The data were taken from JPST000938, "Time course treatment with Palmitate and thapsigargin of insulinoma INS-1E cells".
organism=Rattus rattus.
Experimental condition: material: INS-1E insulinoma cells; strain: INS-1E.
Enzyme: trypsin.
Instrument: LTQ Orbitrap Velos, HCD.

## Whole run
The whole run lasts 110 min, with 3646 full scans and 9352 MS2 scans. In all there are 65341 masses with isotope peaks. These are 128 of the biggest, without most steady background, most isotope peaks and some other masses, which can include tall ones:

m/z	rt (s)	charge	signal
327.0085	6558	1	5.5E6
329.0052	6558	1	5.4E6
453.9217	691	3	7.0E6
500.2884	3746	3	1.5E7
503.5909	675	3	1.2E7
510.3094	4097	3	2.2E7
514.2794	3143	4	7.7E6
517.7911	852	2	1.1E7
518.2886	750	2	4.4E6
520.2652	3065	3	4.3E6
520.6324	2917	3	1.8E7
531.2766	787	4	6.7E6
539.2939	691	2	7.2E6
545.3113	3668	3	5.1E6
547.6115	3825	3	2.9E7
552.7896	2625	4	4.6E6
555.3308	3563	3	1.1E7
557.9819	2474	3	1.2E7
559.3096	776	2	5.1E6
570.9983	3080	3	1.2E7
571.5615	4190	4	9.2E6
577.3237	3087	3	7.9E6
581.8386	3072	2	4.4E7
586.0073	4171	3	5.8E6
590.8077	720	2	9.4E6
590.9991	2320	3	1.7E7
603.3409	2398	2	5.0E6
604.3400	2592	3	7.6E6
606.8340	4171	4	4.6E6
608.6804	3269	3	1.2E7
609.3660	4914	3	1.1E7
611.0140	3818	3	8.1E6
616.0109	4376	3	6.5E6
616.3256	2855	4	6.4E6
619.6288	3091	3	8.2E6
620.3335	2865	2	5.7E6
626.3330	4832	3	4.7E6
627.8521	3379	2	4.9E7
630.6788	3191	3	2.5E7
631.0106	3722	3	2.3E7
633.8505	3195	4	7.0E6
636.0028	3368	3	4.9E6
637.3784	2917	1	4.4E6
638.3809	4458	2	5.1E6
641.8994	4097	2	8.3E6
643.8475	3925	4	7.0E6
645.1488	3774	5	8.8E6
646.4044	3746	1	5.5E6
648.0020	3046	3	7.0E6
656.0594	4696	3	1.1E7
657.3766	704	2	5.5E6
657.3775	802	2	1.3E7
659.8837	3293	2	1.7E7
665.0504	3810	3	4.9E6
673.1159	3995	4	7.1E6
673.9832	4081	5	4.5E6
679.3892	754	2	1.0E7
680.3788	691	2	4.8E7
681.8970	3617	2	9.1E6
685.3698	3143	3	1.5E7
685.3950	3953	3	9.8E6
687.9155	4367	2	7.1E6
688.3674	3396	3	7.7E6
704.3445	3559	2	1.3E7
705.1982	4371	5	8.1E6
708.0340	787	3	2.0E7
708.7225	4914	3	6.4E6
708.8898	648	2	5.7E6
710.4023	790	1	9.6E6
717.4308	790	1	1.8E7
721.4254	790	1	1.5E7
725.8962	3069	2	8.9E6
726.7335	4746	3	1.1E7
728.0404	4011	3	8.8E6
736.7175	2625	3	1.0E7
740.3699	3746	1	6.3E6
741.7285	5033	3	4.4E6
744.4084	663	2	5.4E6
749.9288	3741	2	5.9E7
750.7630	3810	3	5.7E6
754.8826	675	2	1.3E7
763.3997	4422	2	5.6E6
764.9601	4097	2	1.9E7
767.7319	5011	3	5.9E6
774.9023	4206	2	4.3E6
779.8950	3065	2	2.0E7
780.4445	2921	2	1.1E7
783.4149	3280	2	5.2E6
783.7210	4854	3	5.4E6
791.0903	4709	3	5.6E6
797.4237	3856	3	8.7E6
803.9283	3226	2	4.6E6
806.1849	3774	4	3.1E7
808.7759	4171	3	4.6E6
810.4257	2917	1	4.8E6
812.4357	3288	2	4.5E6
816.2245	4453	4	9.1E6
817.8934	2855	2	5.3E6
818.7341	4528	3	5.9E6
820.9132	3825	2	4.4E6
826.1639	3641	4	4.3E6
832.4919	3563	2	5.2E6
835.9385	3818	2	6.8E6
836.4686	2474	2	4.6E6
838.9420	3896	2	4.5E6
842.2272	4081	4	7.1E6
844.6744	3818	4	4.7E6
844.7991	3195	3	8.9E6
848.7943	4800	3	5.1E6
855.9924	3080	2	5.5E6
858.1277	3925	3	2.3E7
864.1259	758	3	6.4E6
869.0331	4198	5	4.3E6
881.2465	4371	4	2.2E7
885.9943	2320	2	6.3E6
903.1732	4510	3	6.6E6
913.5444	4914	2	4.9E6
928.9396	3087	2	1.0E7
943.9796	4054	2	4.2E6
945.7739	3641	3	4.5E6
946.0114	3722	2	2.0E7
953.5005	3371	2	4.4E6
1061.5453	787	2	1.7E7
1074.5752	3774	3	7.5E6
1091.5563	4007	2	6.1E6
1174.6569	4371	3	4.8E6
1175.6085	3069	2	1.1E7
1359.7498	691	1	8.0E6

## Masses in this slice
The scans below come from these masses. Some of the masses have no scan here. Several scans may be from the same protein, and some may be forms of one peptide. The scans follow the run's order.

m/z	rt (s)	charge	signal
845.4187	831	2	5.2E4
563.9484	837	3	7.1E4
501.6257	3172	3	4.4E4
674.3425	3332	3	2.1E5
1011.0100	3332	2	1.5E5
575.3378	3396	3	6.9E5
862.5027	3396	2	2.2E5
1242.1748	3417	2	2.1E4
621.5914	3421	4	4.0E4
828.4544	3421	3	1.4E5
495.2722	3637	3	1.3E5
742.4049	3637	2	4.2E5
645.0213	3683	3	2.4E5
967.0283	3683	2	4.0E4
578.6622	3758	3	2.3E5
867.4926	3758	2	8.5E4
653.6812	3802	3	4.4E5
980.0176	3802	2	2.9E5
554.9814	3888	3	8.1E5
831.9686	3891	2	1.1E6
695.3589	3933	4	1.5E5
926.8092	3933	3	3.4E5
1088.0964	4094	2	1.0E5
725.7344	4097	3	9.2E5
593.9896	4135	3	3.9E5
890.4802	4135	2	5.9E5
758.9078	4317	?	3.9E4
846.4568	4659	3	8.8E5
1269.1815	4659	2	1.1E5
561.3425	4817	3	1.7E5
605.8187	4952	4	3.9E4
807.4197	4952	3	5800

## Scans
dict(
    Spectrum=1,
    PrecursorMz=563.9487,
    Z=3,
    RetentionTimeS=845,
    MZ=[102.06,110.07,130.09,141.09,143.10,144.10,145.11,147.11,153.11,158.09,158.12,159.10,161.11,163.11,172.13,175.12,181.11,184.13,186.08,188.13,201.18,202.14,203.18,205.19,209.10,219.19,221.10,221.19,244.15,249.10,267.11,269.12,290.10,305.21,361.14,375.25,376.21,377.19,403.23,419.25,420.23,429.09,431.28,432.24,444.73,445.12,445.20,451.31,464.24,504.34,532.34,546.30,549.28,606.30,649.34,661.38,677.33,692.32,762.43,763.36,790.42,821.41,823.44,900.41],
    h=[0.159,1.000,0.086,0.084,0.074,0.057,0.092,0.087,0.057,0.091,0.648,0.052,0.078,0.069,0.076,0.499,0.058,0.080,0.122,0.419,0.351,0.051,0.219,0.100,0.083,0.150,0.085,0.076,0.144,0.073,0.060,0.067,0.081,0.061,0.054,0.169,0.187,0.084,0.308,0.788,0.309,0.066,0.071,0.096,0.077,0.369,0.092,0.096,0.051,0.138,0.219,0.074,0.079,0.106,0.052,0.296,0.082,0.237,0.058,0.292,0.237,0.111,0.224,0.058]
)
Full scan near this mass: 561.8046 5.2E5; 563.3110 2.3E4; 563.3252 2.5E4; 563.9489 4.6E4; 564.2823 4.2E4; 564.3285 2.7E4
Ions assigned:
- 175.12: y1
- 403.23: y3
- 692.32: y6
- 763.36: y7
- 900.41: y8
- 419.25: b1
- 532.34: b2
- 661.38: b3
- 790.42: b4
- 464.24: b5^2
- 158.09: y1-NH3
- 504.34: a2
- 762.43: a4
- 290.10: internal SSD
- 361.14: internal ASSD
- 102.06: imm. E
- 110.07: imm. H
- 305.21: tag ion
Shortlist: {"[iTRAQ8plex]-NIEEHASSDVER": "secure, 99%"}
Protein: Ras-related protein Rab-8B (Rab8b, P70550, Rattus norvegicus)

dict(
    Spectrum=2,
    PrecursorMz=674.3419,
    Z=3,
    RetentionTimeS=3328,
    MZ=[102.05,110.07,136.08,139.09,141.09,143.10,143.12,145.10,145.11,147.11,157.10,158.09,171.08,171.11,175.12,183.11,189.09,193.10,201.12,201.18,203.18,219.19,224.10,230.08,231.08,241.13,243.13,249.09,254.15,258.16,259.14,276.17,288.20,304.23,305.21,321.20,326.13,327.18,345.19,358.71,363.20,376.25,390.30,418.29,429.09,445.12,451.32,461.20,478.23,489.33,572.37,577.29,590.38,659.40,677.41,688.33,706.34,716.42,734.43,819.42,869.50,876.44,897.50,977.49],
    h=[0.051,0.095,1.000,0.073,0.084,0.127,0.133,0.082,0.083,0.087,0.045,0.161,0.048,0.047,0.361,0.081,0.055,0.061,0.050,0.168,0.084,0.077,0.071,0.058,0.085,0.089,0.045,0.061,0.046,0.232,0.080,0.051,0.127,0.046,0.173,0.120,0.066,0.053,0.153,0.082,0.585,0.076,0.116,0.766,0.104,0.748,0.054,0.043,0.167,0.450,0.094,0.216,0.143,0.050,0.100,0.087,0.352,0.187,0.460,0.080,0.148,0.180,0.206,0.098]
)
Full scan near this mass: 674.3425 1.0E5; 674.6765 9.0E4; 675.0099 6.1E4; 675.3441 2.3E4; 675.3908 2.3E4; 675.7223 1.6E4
Ions assigned:
- 175.12: y1
- 276.17: y2
- 363.20: y3
- 478.23: y4
- 577.29: y5
- 706.34: y6
- 819.42: y7
- 876.44: y8
- 977.49: y9
- 418.29: b1
- 489.33: b2
- 590.38: b3
- 677.41: b4
- 734.43: b5
- 897.50: b6
- 158.09: y1-NH3
- 258.16: y2-H2O
- 259.14: y2-NH3
- 345.19: y3-H2O
- 461.20: y4-NH3
- 688.33: y6-H2O
- 572.37: b3-H2O
- 659.40: b4-H2O
- 716.42: b5-H2O
- 390.30: a1
- 869.50: a6
- 143.12: internal GI-CO
- 171.08: internal TS-H2O
- 171.11: internal GI
- 189.09: internal TS
- 231.08: internal M[Oxidation]T-H2O
- 243.13: internal IE
- 249.09: internal M[Oxidation]T
- 102.05: imm. E
- 136.08: imm. Y
- 305.21: tag ion
Shortlist: {"[iTRAQ8plex]-IATSGYM[Oxidation]TGIEVDSTR": "secure, 99%"}
Protein: E3 ubiquitin-protein ligase (Dtx3l, D3Z8X6, Rattus norvegicus)

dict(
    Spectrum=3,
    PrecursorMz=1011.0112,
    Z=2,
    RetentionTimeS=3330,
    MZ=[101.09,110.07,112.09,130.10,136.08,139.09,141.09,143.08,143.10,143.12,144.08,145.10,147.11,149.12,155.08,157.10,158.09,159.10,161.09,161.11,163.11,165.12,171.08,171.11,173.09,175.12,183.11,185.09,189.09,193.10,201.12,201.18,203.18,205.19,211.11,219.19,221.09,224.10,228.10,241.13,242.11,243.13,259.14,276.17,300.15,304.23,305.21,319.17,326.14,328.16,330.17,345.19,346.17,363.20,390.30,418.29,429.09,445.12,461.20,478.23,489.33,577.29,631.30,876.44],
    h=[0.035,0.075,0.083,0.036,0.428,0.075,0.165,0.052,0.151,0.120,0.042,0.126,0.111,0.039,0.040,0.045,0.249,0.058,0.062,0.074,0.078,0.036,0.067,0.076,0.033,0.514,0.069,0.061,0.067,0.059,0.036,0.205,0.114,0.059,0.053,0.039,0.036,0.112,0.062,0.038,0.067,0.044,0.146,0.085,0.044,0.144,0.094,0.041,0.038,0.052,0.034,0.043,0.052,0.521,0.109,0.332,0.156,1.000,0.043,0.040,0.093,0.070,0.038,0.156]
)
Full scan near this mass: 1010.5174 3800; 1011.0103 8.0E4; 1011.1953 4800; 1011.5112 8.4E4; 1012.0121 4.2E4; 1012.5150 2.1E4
Same neutral mass as scan 2, at another charge and at about the same time. The peaks in common include that scan's b1, b2, y1, y2, y3, y4, y5 and y8.
Ions assigned:
- 175.12: y1
- 276.17: y2
- 363.20: y3
- 478.23: y4
- 577.29: y5
- 876.44: y8
- 418.29: b1
- 489.33: b2
- 158.09: y1-NH3
- 259.14: y2-NH3
- 345.19: y3-H2O
- 346.17: y3-NH3
- 461.20: y4-NH3
- 390.30: a1
- 300.15: internal GIE
- 112.09: imm. R-NH3
- 136.08: imm. Y
- 305.21: tag ion
Shortlist: {"[iTRAQ8plex]-IATSGYM[Oxidation]TGIEVDSTR": "secure, 99%"}
Protein: E3 ubiquitin-protein ligase (Dtx3l, D3Z8X6, Rattus norvegicus)

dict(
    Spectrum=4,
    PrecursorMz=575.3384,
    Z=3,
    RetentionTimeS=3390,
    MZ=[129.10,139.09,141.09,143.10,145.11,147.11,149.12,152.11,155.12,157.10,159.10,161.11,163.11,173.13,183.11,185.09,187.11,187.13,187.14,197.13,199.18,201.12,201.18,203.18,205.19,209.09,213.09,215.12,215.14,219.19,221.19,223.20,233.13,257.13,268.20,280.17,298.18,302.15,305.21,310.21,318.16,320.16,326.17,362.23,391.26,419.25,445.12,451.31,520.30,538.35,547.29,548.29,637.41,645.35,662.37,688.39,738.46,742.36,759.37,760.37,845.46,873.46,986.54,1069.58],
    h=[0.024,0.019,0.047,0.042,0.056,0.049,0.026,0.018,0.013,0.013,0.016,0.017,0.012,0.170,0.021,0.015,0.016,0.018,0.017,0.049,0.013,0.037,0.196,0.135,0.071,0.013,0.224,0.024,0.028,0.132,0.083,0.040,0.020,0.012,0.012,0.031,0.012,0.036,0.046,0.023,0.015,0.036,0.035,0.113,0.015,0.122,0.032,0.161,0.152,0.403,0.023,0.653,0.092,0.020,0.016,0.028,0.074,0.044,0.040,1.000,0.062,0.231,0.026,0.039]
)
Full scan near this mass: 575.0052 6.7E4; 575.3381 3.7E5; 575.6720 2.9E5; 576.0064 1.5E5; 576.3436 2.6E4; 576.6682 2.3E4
Ions assigned:
- 451.31: y1
- 538.35: y2
- 637.41: y3
- 738.46: y4
- 362.23: b1
- 419.25: b2
- 548.29: b3
- 645.35: b4
- 760.37: b5
- 873.46: b6
- 986.54: b7
- 742.36: b5-H2O
- 1069.58: b8-H2O
- 391.26: a2
- 520.30: a3
- 845.46: a6
- 173.13: internal TV-CO
- 183.11: internal TV-H2O
- 185.09: internal PD-CO
- 187.11: internal VS
- 187.14: internal LT-CO
- 197.13: internal LT-H2O
- 201.12: internal TV
- 213.09: internal PD
- 215.14: internal LT
- 326.17: internal PDL
- 305.21: tag ion
Shortlist: {"[iTRAQ8plex]-GGEPDLLTVSK[iTRAQ8plex]": "secure, 99%"}
Protein: Nucleolar GTP-binding protein 2 (Gnl2, F7ENI9, Rattus norvegicus)

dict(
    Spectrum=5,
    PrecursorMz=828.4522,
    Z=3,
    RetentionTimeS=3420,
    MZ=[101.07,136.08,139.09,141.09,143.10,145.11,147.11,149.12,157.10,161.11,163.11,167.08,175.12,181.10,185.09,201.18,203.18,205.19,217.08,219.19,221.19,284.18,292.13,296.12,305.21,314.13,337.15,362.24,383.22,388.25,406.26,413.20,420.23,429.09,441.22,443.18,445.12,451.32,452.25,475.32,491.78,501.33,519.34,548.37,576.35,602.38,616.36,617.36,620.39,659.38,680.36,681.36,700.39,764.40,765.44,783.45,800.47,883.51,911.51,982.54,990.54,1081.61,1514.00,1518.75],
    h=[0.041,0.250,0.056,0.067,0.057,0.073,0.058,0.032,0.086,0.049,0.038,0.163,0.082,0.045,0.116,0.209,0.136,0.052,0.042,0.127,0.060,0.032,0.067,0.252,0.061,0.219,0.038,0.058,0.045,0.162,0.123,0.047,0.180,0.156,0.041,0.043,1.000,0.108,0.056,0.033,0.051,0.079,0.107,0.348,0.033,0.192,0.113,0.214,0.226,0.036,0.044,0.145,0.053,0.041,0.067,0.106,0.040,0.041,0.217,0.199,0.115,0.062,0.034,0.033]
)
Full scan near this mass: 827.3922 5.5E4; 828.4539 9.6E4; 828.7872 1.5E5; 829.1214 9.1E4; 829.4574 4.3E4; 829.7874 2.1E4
Ions assigned:
- 451.32: y1
- 548.37: y2
- 990.54: y6
- 406.26: b1
- 519.34: b2
- 620.39: b3
- 783.45: b4
- 911.51: b5
- 982.54: b6
- 1081.61: b7
- 501.33: b2-H2O
- 602.38: b3-H2O
- 765.44: b4-H2O
- 883.51: a5
- 296.12: internal PSE-H2O
- 314.13: internal PSE
- 413.20: internal VPSE
- 443.18: internal PSEE
- 101.07: imm. Q
- 136.08: imm. Y
- 305.21: tag ion
Shortlist: {"[iTRAQ8plex]-TITYQAVPSEVPSEEPK[iTRAQ8plex]": "secure, 99%"}
Protein: Eukaryotic translation initiation factor 2A (Eif2a, A0A8I6GH40, Rattus norvegicus)

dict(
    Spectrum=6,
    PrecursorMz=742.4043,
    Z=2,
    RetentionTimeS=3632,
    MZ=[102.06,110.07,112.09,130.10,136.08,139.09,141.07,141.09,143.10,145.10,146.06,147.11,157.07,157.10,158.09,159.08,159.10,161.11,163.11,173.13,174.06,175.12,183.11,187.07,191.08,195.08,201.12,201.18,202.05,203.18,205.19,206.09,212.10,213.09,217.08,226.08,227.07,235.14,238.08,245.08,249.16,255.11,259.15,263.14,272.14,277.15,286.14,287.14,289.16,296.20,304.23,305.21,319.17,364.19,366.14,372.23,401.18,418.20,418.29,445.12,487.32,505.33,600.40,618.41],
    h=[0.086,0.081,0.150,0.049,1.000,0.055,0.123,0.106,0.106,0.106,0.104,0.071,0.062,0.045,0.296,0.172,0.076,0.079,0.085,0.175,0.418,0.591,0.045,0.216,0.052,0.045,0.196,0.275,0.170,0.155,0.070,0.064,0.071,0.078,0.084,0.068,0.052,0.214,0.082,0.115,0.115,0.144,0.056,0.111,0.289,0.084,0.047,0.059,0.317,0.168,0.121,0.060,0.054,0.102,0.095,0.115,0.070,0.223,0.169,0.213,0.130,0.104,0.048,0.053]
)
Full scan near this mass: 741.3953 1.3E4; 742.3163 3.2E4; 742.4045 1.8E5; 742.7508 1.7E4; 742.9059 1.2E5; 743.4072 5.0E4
Ions assigned:
- 175.12: y1
- 289.16: y2
- 418.20: y3
- 418.29: b1
- 505.33: b2
- 618.41: b3
- 158.09: y1-NH3
- 272.14: y2-NH3
- 401.18: y3-NH3
- 487.32: b2-H2O
- 600.40: b3-H2O
- 286.14: internal VAD
- 364.19: internal SLY
- 102.06: imm. E
- 112.09: imm. R-NH3
- 136.08: imm. Y
- 305.21: tag ion
Shortlist: {"[iTRAQ8plex]-LSLYVADENR": "secure, 99%"}
Protein: HECT-type E3 ubiquitin transferase (Nedd4l, F1LRN8, Rattus norvegicus)

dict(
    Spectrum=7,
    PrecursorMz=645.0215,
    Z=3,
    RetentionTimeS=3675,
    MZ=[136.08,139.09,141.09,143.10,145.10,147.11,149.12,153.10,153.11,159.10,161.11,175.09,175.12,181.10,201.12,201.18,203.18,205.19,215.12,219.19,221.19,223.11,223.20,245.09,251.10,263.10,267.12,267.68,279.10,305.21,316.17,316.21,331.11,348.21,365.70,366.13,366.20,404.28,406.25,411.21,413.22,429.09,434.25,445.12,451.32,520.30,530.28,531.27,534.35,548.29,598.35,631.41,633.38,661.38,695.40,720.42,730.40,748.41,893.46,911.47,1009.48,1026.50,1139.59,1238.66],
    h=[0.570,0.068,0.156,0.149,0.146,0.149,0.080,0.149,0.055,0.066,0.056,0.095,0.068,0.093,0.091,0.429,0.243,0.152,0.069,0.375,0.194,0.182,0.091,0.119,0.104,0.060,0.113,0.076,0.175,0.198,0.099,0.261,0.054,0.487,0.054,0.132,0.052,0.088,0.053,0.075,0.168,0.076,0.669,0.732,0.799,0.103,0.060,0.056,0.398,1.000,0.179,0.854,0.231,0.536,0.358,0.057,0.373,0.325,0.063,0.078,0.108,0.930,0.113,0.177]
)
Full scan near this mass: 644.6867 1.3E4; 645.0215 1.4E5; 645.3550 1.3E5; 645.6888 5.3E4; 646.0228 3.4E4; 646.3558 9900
Ions assigned:
- 451.32: y1
- 598.35: y2
- 695.40: y3
- 348.21: y3^2
- 434.25: b1
- 548.29: b2
- 661.38: b3
- 748.41: b4
- 911.47: b5
- 1026.50: b6
- 1139.59: b7
- 1238.66: b8
- 534.35: y2-CH4SO
- 631.41: y3-CH4SO
- 316.21: y3-CH4SO^2
- 530.28: b2-H2O
- 531.27: b2-NH3
- 730.40: b4-H2O
- 893.46: b5-H2O
- 1009.48: b6-NH3
- 406.25: a1
- 520.30: a2
- 633.38: a3
- 720.42: a4
- 201.12: internal LS
- 223.11: internal SY-CO
- 245.09: internal PM[Oxidation]
- 251.10: internal SY
- 279.10: internal YD
- 366.13: internal SYD
- 136.08: imm. Y
- 305.21: tag ion
Shortlist: {"[iTRAQ8plex]-ENLSYDLVPM[Oxidation]K[iTRAQ8plex]": "secure, 99%"}
Protein: Heat shock protein 105 kDa (Hsph1, Q66HA8, Rattus norvegicus)

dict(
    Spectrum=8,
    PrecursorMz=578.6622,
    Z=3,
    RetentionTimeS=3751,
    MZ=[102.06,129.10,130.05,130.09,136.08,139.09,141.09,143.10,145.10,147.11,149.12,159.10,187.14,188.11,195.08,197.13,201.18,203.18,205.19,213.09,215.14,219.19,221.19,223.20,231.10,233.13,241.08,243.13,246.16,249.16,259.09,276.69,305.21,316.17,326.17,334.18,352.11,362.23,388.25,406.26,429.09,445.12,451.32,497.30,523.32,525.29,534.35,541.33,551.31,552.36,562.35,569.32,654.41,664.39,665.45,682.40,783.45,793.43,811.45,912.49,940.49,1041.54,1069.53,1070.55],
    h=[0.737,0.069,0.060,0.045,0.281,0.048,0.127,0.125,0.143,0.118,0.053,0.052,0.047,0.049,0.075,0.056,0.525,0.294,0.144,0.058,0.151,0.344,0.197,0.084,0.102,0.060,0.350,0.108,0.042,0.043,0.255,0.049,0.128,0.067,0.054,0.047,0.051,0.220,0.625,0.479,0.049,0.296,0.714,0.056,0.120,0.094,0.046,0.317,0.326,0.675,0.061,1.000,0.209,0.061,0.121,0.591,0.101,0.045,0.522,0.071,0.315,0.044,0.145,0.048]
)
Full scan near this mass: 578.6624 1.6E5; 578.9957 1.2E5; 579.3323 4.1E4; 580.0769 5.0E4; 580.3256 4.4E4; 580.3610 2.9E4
Ions assigned:
- 451.32: y1
- 552.36: y2
- 276.69: y2^2
- 665.45: y3
- 406.26: b1
- 569.32: b2
- 682.40: b3
- 811.45: b4
- 940.49: b5
- 1069.53: b6
- 534.35: y2-H2O
- 551.31: b2-H2O
- 664.39: b3-H2O
- 793.43: b4-H2O
- 541.33: a2
- 654.41: a3
- 783.45: a4
- 912.49: a5
- 1041.54: a6
- 187.14: internal LT-CO
- 197.13: internal LT-H2O
- 215.14: internal LT
- 231.10: internal EE-CO
- 241.08: internal EE-H2O
- 243.13: internal LE
- 259.09: internal EE
- 102.06: imm. E
- 136.08: imm. Y
- 305.21: tag ion
- 1070.55: b6 isotope
Shortlist: {"[iTRAQ8plex]-TYLEEELTK[iTRAQ8plex]": "secure, 99%"}
Protein: Inositol-trisphosphate 3-kinase A (Itpka, P17105, Rattus norvegicus) (or a close relative)

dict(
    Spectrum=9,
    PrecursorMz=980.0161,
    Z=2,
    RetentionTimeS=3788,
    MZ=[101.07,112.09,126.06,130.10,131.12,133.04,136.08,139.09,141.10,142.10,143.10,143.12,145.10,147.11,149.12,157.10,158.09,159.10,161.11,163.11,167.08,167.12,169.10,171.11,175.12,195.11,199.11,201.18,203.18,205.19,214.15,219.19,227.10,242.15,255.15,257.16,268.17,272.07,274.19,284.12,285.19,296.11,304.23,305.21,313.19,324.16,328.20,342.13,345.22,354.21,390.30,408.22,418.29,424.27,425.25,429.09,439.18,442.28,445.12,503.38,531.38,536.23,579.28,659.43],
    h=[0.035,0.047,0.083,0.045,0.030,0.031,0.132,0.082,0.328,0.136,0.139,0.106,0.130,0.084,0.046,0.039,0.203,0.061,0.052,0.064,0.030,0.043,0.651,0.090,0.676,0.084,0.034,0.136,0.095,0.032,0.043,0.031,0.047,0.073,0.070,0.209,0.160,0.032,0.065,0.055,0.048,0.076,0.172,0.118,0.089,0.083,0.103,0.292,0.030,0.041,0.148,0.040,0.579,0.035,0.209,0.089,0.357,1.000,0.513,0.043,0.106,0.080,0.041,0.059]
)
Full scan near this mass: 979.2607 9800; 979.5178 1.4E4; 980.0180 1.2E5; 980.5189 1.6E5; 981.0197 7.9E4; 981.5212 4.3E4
Ions assigned:
- 175.12: y1
- 274.19: y2
- 345.22: y3
- 442.28: y4
- 418.29: b1
- 531.38: b2
- 659.43: b3
- 158.09: y1-NH3
- 257.16: y2-NH3
- 328.20: y3-NH3
- 424.27: y4-H2O
- 425.25: y4-NH3
- 390.30: a1
- 503.38: a2
- 141.10: internal PA-CO
- 143.12: internal AV-CO
- 167.12: internal PP-CO
- 169.10: internal PA
- 171.11: internal AV
- 195.11: internal PP
- 199.11: internal PE-CO
- 214.15: internal LQ-CO
- 227.10: internal PE
- 242.15: internal LQ
- 268.17: internal PAV
- 284.12: internal DPA
- 324.16: internal PPE
- 342.13: internal PED
- 439.18: internal PPED
- 536.23: internal PPPED
- 101.07: imm. Q
- 112.09: imm. R-NH3
- 133.04: imm. C(cam)
- 136.08: imm. Y
- 305.21: tag ion
Shortlist: {"[iTRAQ8plex]-LLQC[Carbamidomethyl]YPPPEDPAVR": "secure, 99%"}
Protein: AP-2 complex subunit alpha (Ap2a2, Q66HM2, Rattus norvegicus)

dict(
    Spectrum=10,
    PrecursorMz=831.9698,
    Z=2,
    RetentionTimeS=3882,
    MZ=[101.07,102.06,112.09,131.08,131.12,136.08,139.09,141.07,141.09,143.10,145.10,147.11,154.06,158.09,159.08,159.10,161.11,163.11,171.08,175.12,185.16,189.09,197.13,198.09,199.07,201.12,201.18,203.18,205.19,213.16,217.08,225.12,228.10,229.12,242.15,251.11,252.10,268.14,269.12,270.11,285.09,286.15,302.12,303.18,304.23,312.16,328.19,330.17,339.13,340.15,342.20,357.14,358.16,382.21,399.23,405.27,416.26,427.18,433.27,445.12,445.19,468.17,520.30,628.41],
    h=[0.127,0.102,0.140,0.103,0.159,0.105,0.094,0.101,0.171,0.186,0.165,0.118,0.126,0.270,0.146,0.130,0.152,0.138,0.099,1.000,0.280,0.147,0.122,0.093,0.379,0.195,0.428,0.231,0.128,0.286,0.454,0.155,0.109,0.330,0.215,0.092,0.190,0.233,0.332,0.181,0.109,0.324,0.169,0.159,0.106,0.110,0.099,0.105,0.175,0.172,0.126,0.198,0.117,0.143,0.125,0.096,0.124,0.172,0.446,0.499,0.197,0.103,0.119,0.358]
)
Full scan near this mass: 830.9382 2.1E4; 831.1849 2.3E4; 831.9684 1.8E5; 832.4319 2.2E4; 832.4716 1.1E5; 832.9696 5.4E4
Ions assigned:
- 175.12: y1
- 303.18: y2
- 416.26: y3
- 628.41: y5
- 433.27: b1
- 520.30: b2
- 158.09: y1-NH3
- 286.15: y2-NH3
- 399.23: y3-NH3
- 405.27: a1
- 312.16: internal SEL-H2O
- 328.19: internal DLV
- 330.17: internal SEL
- 340.15: internal ELD-H2O
- 342.20: internal LDL
- 358.16: internal ELD
- 445.19: internal SELD
- 101.07: imm. Q
- 102.06: imm. E
- 112.09: imm. R-NH3
Shortlist: {"[iTRAQ8plex]-QSASELDLVLQR": "secure, 99%"}
Protein: Vesicle transport protein USE1 (Use1, A0A8I6A1D9, Rattus norvegicus)

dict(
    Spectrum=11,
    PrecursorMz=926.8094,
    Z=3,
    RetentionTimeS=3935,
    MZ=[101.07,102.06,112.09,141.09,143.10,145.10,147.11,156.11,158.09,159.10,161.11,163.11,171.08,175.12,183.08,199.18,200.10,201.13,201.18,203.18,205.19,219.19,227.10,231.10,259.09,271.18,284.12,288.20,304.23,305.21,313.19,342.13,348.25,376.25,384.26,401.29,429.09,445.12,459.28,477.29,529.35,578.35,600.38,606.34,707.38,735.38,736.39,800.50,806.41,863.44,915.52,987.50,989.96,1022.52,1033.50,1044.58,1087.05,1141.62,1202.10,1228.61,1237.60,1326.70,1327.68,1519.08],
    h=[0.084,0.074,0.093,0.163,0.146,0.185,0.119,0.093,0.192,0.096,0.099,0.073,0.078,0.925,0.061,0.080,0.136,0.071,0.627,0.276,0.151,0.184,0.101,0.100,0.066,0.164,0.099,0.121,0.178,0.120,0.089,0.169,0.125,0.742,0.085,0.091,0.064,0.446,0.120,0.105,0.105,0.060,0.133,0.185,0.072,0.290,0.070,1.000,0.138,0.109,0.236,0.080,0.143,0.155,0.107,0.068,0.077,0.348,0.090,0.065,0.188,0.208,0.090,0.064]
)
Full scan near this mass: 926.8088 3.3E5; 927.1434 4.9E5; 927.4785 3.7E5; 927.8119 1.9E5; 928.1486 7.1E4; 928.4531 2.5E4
Ions assigned:
- 175.12: y1
- 288.20: y2
- 401.29: y3
- 529.35: y4
- 600.38: y5
- 800.50: y7
- 915.52: y8
- 1044.58: y9
- 1141.62: y10
- 1326.70: y13
- 1022.52: y21^2
- 1087.05: y22^2
- 1202.10: y24^2
- 376.25: b1
- 477.29: b2
- 606.34: b3
- 735.38: b4
- 806.41: b5
- 863.44: b6
- 989.96: b18^2
- 158.09: y1-NH3
- 271.18: y2-NH3
- 384.26: y3-NH3
- 459.28: b2-H2O
- 1237.60: b23-NH3^2
- 348.25: a1
- 578.35: a3
- 707.38: a4
- 200.10: internal AQ
- 201.13: internal SL
- 227.10: internal PE
- 231.10: internal TE
- 259.09: internal EE
- 313.19: internal LAQ
- 342.13: internal PED
- 101.07: imm. Q
- 102.06: imm. E
- 112.09: imm. R-NH3
- 305.21: tag ion
- 736.39: b4 isotope
- 1327.68: y13 isotope
Shortlist: {"[iTRAQ8plex]-ATEEAGTSSTGRGGAPEDSLAQLLR": "secure, 99%"}
Protein: RAS p21 protein activator 4 (Rasa4, D3ZQH9, Rattus norvegicus)

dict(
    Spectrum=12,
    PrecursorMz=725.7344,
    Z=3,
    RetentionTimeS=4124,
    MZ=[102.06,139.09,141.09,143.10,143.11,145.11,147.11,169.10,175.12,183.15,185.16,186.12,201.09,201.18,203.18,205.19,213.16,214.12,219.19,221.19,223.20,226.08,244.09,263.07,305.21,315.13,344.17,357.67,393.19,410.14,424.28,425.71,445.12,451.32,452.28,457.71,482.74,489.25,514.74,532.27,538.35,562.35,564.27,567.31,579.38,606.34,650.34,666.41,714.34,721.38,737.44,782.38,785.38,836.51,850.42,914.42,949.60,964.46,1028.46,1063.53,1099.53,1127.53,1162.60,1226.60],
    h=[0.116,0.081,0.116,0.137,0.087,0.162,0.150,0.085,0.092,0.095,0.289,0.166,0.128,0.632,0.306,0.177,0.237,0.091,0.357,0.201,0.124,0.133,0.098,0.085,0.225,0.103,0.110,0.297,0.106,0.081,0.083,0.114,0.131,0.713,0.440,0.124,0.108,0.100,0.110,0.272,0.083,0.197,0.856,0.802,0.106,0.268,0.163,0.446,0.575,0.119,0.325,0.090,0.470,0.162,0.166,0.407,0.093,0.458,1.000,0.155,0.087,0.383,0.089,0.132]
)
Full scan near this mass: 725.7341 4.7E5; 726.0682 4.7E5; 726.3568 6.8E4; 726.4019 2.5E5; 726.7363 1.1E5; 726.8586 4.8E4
Ions assigned:
- 451.32: y1
- 579.38: y2
- 666.41: y3
- 737.44: y4
- 836.51: y5
- 949.60: y6
- 452.28: b1
- 567.31: b2
- 714.34: b3
- 785.38: b4
- 914.42: b5
- 1028.46: b6
- 1127.53: b7
- 1226.60: b8
- 562.35: y2-NH3
- 650.34: b3-CH4SO
- 721.38: b4-CH4SO
- 850.42: b5-CH4SO
- 964.46: b6-CH4SO
- 1063.53: b7-CH4SO
- 1162.60: b8-CH4SO
- 424.28: a1
- 1099.53: a7
- 185.16: internal VI-CO
- 186.12: internal NV-CO
- 201.09: internal AE
- 213.16: internal VI
- 214.12: internal NV
- 226.08: internal EN-H2O
- 244.09: internal EN
- 263.07: internal DM[Oxidation]
- 315.13: internal AEN
- 102.06: imm. E
- 305.21: tag ion
Shortlist: {"[iTRAQ8plex]-FDM[Oxidation]AENVVIVASQK[iTRAQ8plex]": "secure, 99%"}
Protein: E3 ubiquitin-protein ligase HUWE1 (Huwe1, P51593, Rattus norvegicus)

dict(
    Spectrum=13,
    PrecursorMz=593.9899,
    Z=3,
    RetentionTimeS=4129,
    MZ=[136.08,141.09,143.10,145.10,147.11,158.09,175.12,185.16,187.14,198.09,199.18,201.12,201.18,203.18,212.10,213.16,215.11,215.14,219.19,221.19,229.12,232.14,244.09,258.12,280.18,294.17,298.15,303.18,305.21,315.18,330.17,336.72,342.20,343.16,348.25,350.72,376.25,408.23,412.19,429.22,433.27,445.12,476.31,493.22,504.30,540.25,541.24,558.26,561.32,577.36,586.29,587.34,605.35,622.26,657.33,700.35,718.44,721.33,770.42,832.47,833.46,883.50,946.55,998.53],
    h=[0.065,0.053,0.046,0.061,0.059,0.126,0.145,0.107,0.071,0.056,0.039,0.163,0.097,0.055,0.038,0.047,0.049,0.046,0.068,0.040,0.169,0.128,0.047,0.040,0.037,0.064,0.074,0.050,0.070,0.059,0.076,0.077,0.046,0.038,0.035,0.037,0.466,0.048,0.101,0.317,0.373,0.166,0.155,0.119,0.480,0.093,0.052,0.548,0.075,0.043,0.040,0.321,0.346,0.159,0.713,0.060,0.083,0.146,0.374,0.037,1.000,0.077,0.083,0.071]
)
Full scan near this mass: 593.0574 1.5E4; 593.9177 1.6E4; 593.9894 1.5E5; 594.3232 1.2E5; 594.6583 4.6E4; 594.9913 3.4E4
Ions assigned:
- 175.12: y1
- 232.14: y2
- 493.22: y4
- 622.26: y5
- 721.33: y6
- 376.25: b1
- 433.27: b2
- 504.30: b3
- 605.35: b4
- 718.44: b5
- 833.46: b6
- 946.55: b7
- 158.09: y1-NH3
- 215.11: y2-NH3
- 315.18: y3-CH4SO
- 429.22: y4-CH4SO
- 558.26: y5-CH4SO
- 657.33: y6-CH4SO
- 770.42: y7-CH4SO
- 883.50: y8-CH4SO
- 998.53: y9-CH4SO
- 587.34: b4-H2O
- 348.25: a1
- 476.31: a3
- 577.36: a4
- 185.16: internal LV-CO
- 187.14: internal TL-CO
- 201.12: internal LD-CO
- 213.16: internal LV
- 215.14: internal TL
- 229.12: internal LD
- 244.09: internal EN
- 330.17: internal TLD
- 342.20: internal LDI
- 343.16: internal VEN
- 305.21: tag ion
Shortlist: {"[iTRAQ8plex]-AGATLDILVENM[Oxidation]GR": "secure, 99%"}
Protein: Beta-galactosidase (Glb1, A6I3N5, Rattus norvegicus)

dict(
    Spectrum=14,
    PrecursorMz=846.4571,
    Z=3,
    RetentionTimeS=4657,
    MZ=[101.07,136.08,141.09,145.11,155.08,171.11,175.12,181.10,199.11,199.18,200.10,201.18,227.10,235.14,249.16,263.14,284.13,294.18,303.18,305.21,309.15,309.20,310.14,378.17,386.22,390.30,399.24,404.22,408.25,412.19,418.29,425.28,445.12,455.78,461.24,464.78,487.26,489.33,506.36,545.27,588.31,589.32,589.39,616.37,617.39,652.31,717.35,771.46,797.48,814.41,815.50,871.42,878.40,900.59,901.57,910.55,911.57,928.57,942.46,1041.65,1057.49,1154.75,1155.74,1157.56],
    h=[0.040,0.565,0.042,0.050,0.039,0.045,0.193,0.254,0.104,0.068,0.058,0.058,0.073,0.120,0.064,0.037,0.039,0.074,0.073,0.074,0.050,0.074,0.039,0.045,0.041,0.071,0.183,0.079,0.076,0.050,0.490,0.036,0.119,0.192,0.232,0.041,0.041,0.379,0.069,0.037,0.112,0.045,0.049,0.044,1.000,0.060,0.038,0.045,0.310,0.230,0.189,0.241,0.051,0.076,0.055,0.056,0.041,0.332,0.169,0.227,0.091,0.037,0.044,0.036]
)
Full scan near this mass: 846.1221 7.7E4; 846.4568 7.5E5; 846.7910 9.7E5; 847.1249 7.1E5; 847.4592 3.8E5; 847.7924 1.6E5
Ions assigned:
- 175.12: y1
- 303.18: y2
- 404.22: y3
- 652.31: y5
- 878.40: y7
- 418.29: b1
- 489.33: b2
- 617.39: b3
- 815.50: b5
- 928.57: b6
- 1041.65: b7
- 1154.75: b8
- 386.22: y3-H2O
- 487.26: y4-CH4SO
- 588.31: y5-CH4SO
- 717.35: y6-CH4SO
- 814.41: y7-CH4SO
- 871.42: y8-CH4SO
- 942.46: y9-CH4SO
- 1057.49: y10-CH4SO
- 797.48: b5-H2O
- 910.55: b6-H2O
- 911.57: b6-NH3
- 390.30: a1
- 589.39: a3
- 900.59: a6
- 155.08: internal GP
- 171.11: internal PT-CO
- 181.10: internal PT-H2O
- 199.11: internal PT
- 200.10: internal AQ
- 227.10: internal PE
- 235.14: internal YV-CO
- 263.14: internal YV
- 284.13: internal GPE
- 378.17: internal YVD
- 425.28: internal PTLL
- 101.07: imm. Q
- 136.08: imm. Y
- 305.21: tag ion
- 1155.74: b8 isotope
Shortlist: {"[iTRAQ8plex]-IAQPTLLLYVDAGPETM[Oxidation]TQR": "secure, 99%"}
Protein: Adenylate kinase isoenzyme 1 (Ak1, P39069, Rattus norvegicus)

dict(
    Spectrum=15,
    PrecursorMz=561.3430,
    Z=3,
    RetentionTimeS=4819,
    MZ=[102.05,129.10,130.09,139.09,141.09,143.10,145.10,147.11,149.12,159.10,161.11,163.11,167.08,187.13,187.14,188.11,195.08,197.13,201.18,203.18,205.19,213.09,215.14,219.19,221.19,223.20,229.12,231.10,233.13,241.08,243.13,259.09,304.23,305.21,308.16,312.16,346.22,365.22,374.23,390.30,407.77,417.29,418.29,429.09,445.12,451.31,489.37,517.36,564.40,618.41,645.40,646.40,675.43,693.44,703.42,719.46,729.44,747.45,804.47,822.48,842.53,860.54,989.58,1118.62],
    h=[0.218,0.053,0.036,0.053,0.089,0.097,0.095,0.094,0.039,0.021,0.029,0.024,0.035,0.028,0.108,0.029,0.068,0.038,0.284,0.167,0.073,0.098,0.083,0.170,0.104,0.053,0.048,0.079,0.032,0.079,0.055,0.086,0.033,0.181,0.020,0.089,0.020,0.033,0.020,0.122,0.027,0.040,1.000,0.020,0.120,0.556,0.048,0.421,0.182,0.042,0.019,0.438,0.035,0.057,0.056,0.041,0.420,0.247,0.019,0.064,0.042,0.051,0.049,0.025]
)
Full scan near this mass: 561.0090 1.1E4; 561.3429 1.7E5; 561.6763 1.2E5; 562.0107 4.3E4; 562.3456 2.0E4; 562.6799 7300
Ions assigned:
- 451.31: y1
- 564.40: y2
- 693.44: y3
- 822.48: y4
- 418.29: b1
- 517.36: b2
- 646.40: b3
- 747.45: b4
- 860.54: b5
- 989.58: b6
- 1118.62: b7
- 675.43: y3-H2O
- 804.47: y4-H2O
- 729.44: b4-H2O
- 842.53: b5-H2O
- 390.30: a1
- 489.37: a2
- 618.41: a3
- 719.46: a4
- 187.14: internal TI-CO
- 197.13: internal TI-H2O
- 213.09: internal ET-H2O
- 215.14: internal TI
- 229.12: internal VE
- 231.10: internal ET
- 241.08: internal EE-H2O
- 243.13: internal IE
- 259.09: internal EE
- 102.05: imm. E
- 305.21: tag ion
Shortlist: {"[iTRAQ8plex]-IVETIEELK[iTRAQ8plex]": "secure, 99%"}
Protein: Zinc finger MYM-type containing 3 (Zmym3, A0A8I6A895, Rattus norvegicus)

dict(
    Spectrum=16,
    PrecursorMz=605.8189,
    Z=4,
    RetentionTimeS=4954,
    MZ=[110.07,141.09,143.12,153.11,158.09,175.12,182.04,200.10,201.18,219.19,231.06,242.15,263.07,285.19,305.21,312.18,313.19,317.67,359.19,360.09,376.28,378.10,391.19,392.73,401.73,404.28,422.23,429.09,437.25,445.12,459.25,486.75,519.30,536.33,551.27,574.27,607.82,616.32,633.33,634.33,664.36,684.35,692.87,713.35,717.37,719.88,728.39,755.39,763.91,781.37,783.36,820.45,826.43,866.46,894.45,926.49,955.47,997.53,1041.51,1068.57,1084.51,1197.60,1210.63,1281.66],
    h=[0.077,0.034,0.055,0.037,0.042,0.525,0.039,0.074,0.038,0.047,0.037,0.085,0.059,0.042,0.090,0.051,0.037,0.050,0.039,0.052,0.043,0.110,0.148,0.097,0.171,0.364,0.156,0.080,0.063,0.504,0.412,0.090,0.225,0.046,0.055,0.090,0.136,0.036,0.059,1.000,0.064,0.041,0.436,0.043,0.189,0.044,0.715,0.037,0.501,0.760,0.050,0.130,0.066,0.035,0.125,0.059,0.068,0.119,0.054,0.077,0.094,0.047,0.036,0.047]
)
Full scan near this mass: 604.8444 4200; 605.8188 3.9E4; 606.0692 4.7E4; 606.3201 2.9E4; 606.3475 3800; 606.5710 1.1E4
Ions assigned:
- 175.12: y1
- 312.18: y2
- 459.25: y3
- 574.27: y4
- 422.23: y6^2
- 486.75: y7^2
- 551.27: y8^2
- 607.82: y9^2
- 664.36: y10^2
- 692.87: y11^2
- 728.39: y12^2
- 763.91: y13^2
- 820.45: y14^2
- 404.28: b1
- 519.30: b2
- 634.33: b3
- 781.37: b4
- 894.45: b5
- 158.09: y1-NH3
- 713.35: y5-NH3
- 826.43: y6-NH3
- 955.47: y7-NH3
- 1084.51: y8-NH3
- 1197.60: y9-NH3
- 684.35: y11-NH3^2
- 719.88: y12-NH3^2
- 755.39: y13-NH3^2
- 616.32: b3-H2O
- 717.37: b4-CH4SO
- 376.28: a1
- 866.46: a5
- 1210.63: p^2
- 200.10: internal AAG
- 231.06: internal DD
- 242.15: internal AGL
- 263.07: internal DM[Oxidation]
- 313.19: internal LAAG
- 378.10: internal DDM[Oxidation]
- 110.07: imm. H
- 305.21: tag ion
Shortlist: {"[iTRAQ8plex]-VDDM[Oxidation]LAAGLLEELRDFHR": "secure, 99%"}
Protein: tRNA dimethylallyltransferase (Trit1, D4A175, Rattus norvegicus)

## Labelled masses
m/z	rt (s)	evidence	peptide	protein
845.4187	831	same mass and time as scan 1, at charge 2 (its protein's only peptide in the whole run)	[iTRAQ8plex]-NIEEHASSDVER	Rab8b (rests on one peptide)
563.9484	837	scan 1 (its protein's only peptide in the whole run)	[iTRAQ8plex]-NIEEHASSDVER	Rab8b (rests on one peptide)
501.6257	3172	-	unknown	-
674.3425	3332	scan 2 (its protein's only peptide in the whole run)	[iTRAQ8plex]-IATSGYM[Oxidation]TGIEVDSTR	Dtx3l (rests on one peptide)
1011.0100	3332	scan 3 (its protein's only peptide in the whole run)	[iTRAQ8plex]-IATSGYM[Oxidation]TGIEVDSTR	Dtx3l (rests on one peptide)
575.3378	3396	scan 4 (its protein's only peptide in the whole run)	[iTRAQ8plex]-GGEPDLLTVSK[iTRAQ8plex]	Gnl2 (rests on one peptide)
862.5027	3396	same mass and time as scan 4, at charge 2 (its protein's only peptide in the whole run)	[iTRAQ8plex]-GGEPDLLTVSK[iTRAQ8plex]	Gnl2 (rests on one peptide)
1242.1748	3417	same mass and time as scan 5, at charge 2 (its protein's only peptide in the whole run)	[iTRAQ8plex]-TITYQAVPSEVPSEEPK[iTRAQ8plex]	Eif2a (rests on one peptide)
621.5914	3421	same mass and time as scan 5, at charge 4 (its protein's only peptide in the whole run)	[iTRAQ8plex]-TITYQAVPSEVPSEEPK[iTRAQ8plex]	Eif2a (rests on one peptide)
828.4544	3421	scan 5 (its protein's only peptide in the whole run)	[iTRAQ8plex]-TITYQAVPSEVPSEEPK[iTRAQ8plex]	Eif2a (rests on one peptide)
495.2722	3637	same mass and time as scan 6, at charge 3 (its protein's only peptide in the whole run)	[iTRAQ8plex]-LSLYVADENR	Nedd4l (rests on one peptide)
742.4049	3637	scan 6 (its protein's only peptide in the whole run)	[iTRAQ8plex]-LSLYVADENR	Nedd4l (rests on one peptide)
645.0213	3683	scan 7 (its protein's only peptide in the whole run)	[iTRAQ8plex]-ENLSYDLVPM[Oxidation]K[iTRAQ8plex]	Hsph1 (rests on one peptide)
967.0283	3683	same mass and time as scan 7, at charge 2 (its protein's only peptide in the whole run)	[iTRAQ8plex]-ENLSYDLVPM[Oxidation]K[iTRAQ8plex]	Hsph1 (rests on one peptide)
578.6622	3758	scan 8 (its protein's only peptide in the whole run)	[iTRAQ8plex]-TYLEEELTK[iTRAQ8plex]	Itpka (or a close relative) (rests on one peptide)
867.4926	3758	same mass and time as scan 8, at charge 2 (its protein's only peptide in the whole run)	[iTRAQ8plex]-TYLEEELTK[iTRAQ8plex]	Itpka (or a close relative) (rests on one peptide)
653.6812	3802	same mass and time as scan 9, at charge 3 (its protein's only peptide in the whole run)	[iTRAQ8plex]-LLQC[Carbamidomethyl]YPPPEDPAVR	Ap2a2 (rests on one peptide)
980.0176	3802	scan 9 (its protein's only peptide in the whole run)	[iTRAQ8plex]-LLQC[Carbamidomethyl]YPPPEDPAVR	Ap2a2 (rests on one peptide)
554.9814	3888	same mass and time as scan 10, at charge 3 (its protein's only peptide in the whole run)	[iTRAQ8plex]-QSASELDLVLQR	Use1 (rests on one peptide)
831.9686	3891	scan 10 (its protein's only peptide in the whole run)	[iTRAQ8plex]-QSASELDLVLQR	Use1 (rests on one peptide)
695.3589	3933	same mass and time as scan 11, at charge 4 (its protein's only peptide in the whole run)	[iTRAQ8plex]-ATEEAGTSSTGRGGAPEDSLAQLLR	Rasa4 (rests on one peptide)
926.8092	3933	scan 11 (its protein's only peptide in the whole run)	[iTRAQ8plex]-ATEEAGTSSTGRGGAPEDSLAQLLR	Rasa4 (rests on one peptide)
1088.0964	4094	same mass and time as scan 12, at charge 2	[iTRAQ8plex]-FDM[Oxidation]AENVVIVASQK[iTRAQ8plex]	Huwe1
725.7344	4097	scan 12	[iTRAQ8plex]-FDM[Oxidation]AENVVIVASQK[iTRAQ8plex]	Huwe1
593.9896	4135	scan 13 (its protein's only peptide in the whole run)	[iTRAQ8plex]-AGATLDILVENM[Oxidation]GR	Glb1 (rests on one peptide)
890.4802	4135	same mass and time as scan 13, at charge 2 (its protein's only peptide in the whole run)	[iTRAQ8plex]-AGATLDILVENM[Oxidation]GR	Glb1 (rests on one peptide)
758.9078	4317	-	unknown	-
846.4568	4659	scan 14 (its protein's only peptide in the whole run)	[iTRAQ8plex]-IAQPTLLLYVDAGPETM[Oxidation]TQR	Ak1 (rests on one peptide)
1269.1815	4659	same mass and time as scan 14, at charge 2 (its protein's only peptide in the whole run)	[iTRAQ8plex]-IAQPTLLLYVDAGPETM[Oxidation]TQR	Ak1 (rests on one peptide)
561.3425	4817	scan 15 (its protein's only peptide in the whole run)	[iTRAQ8plex]-IVETIEELK[iTRAQ8plex]	Zmym3 (rests on one peptide)
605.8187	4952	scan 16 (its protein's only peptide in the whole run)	[iTRAQ8plex]-VDDM[Oxidation]LAAGLLEELRDFHR	Trit1 (rests on one peptide)
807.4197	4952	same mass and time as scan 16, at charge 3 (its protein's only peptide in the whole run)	[iTRAQ8plex]-VDDM[Oxidation]LAAGLLEELRDFHR	Trit1 (rests on one peptide)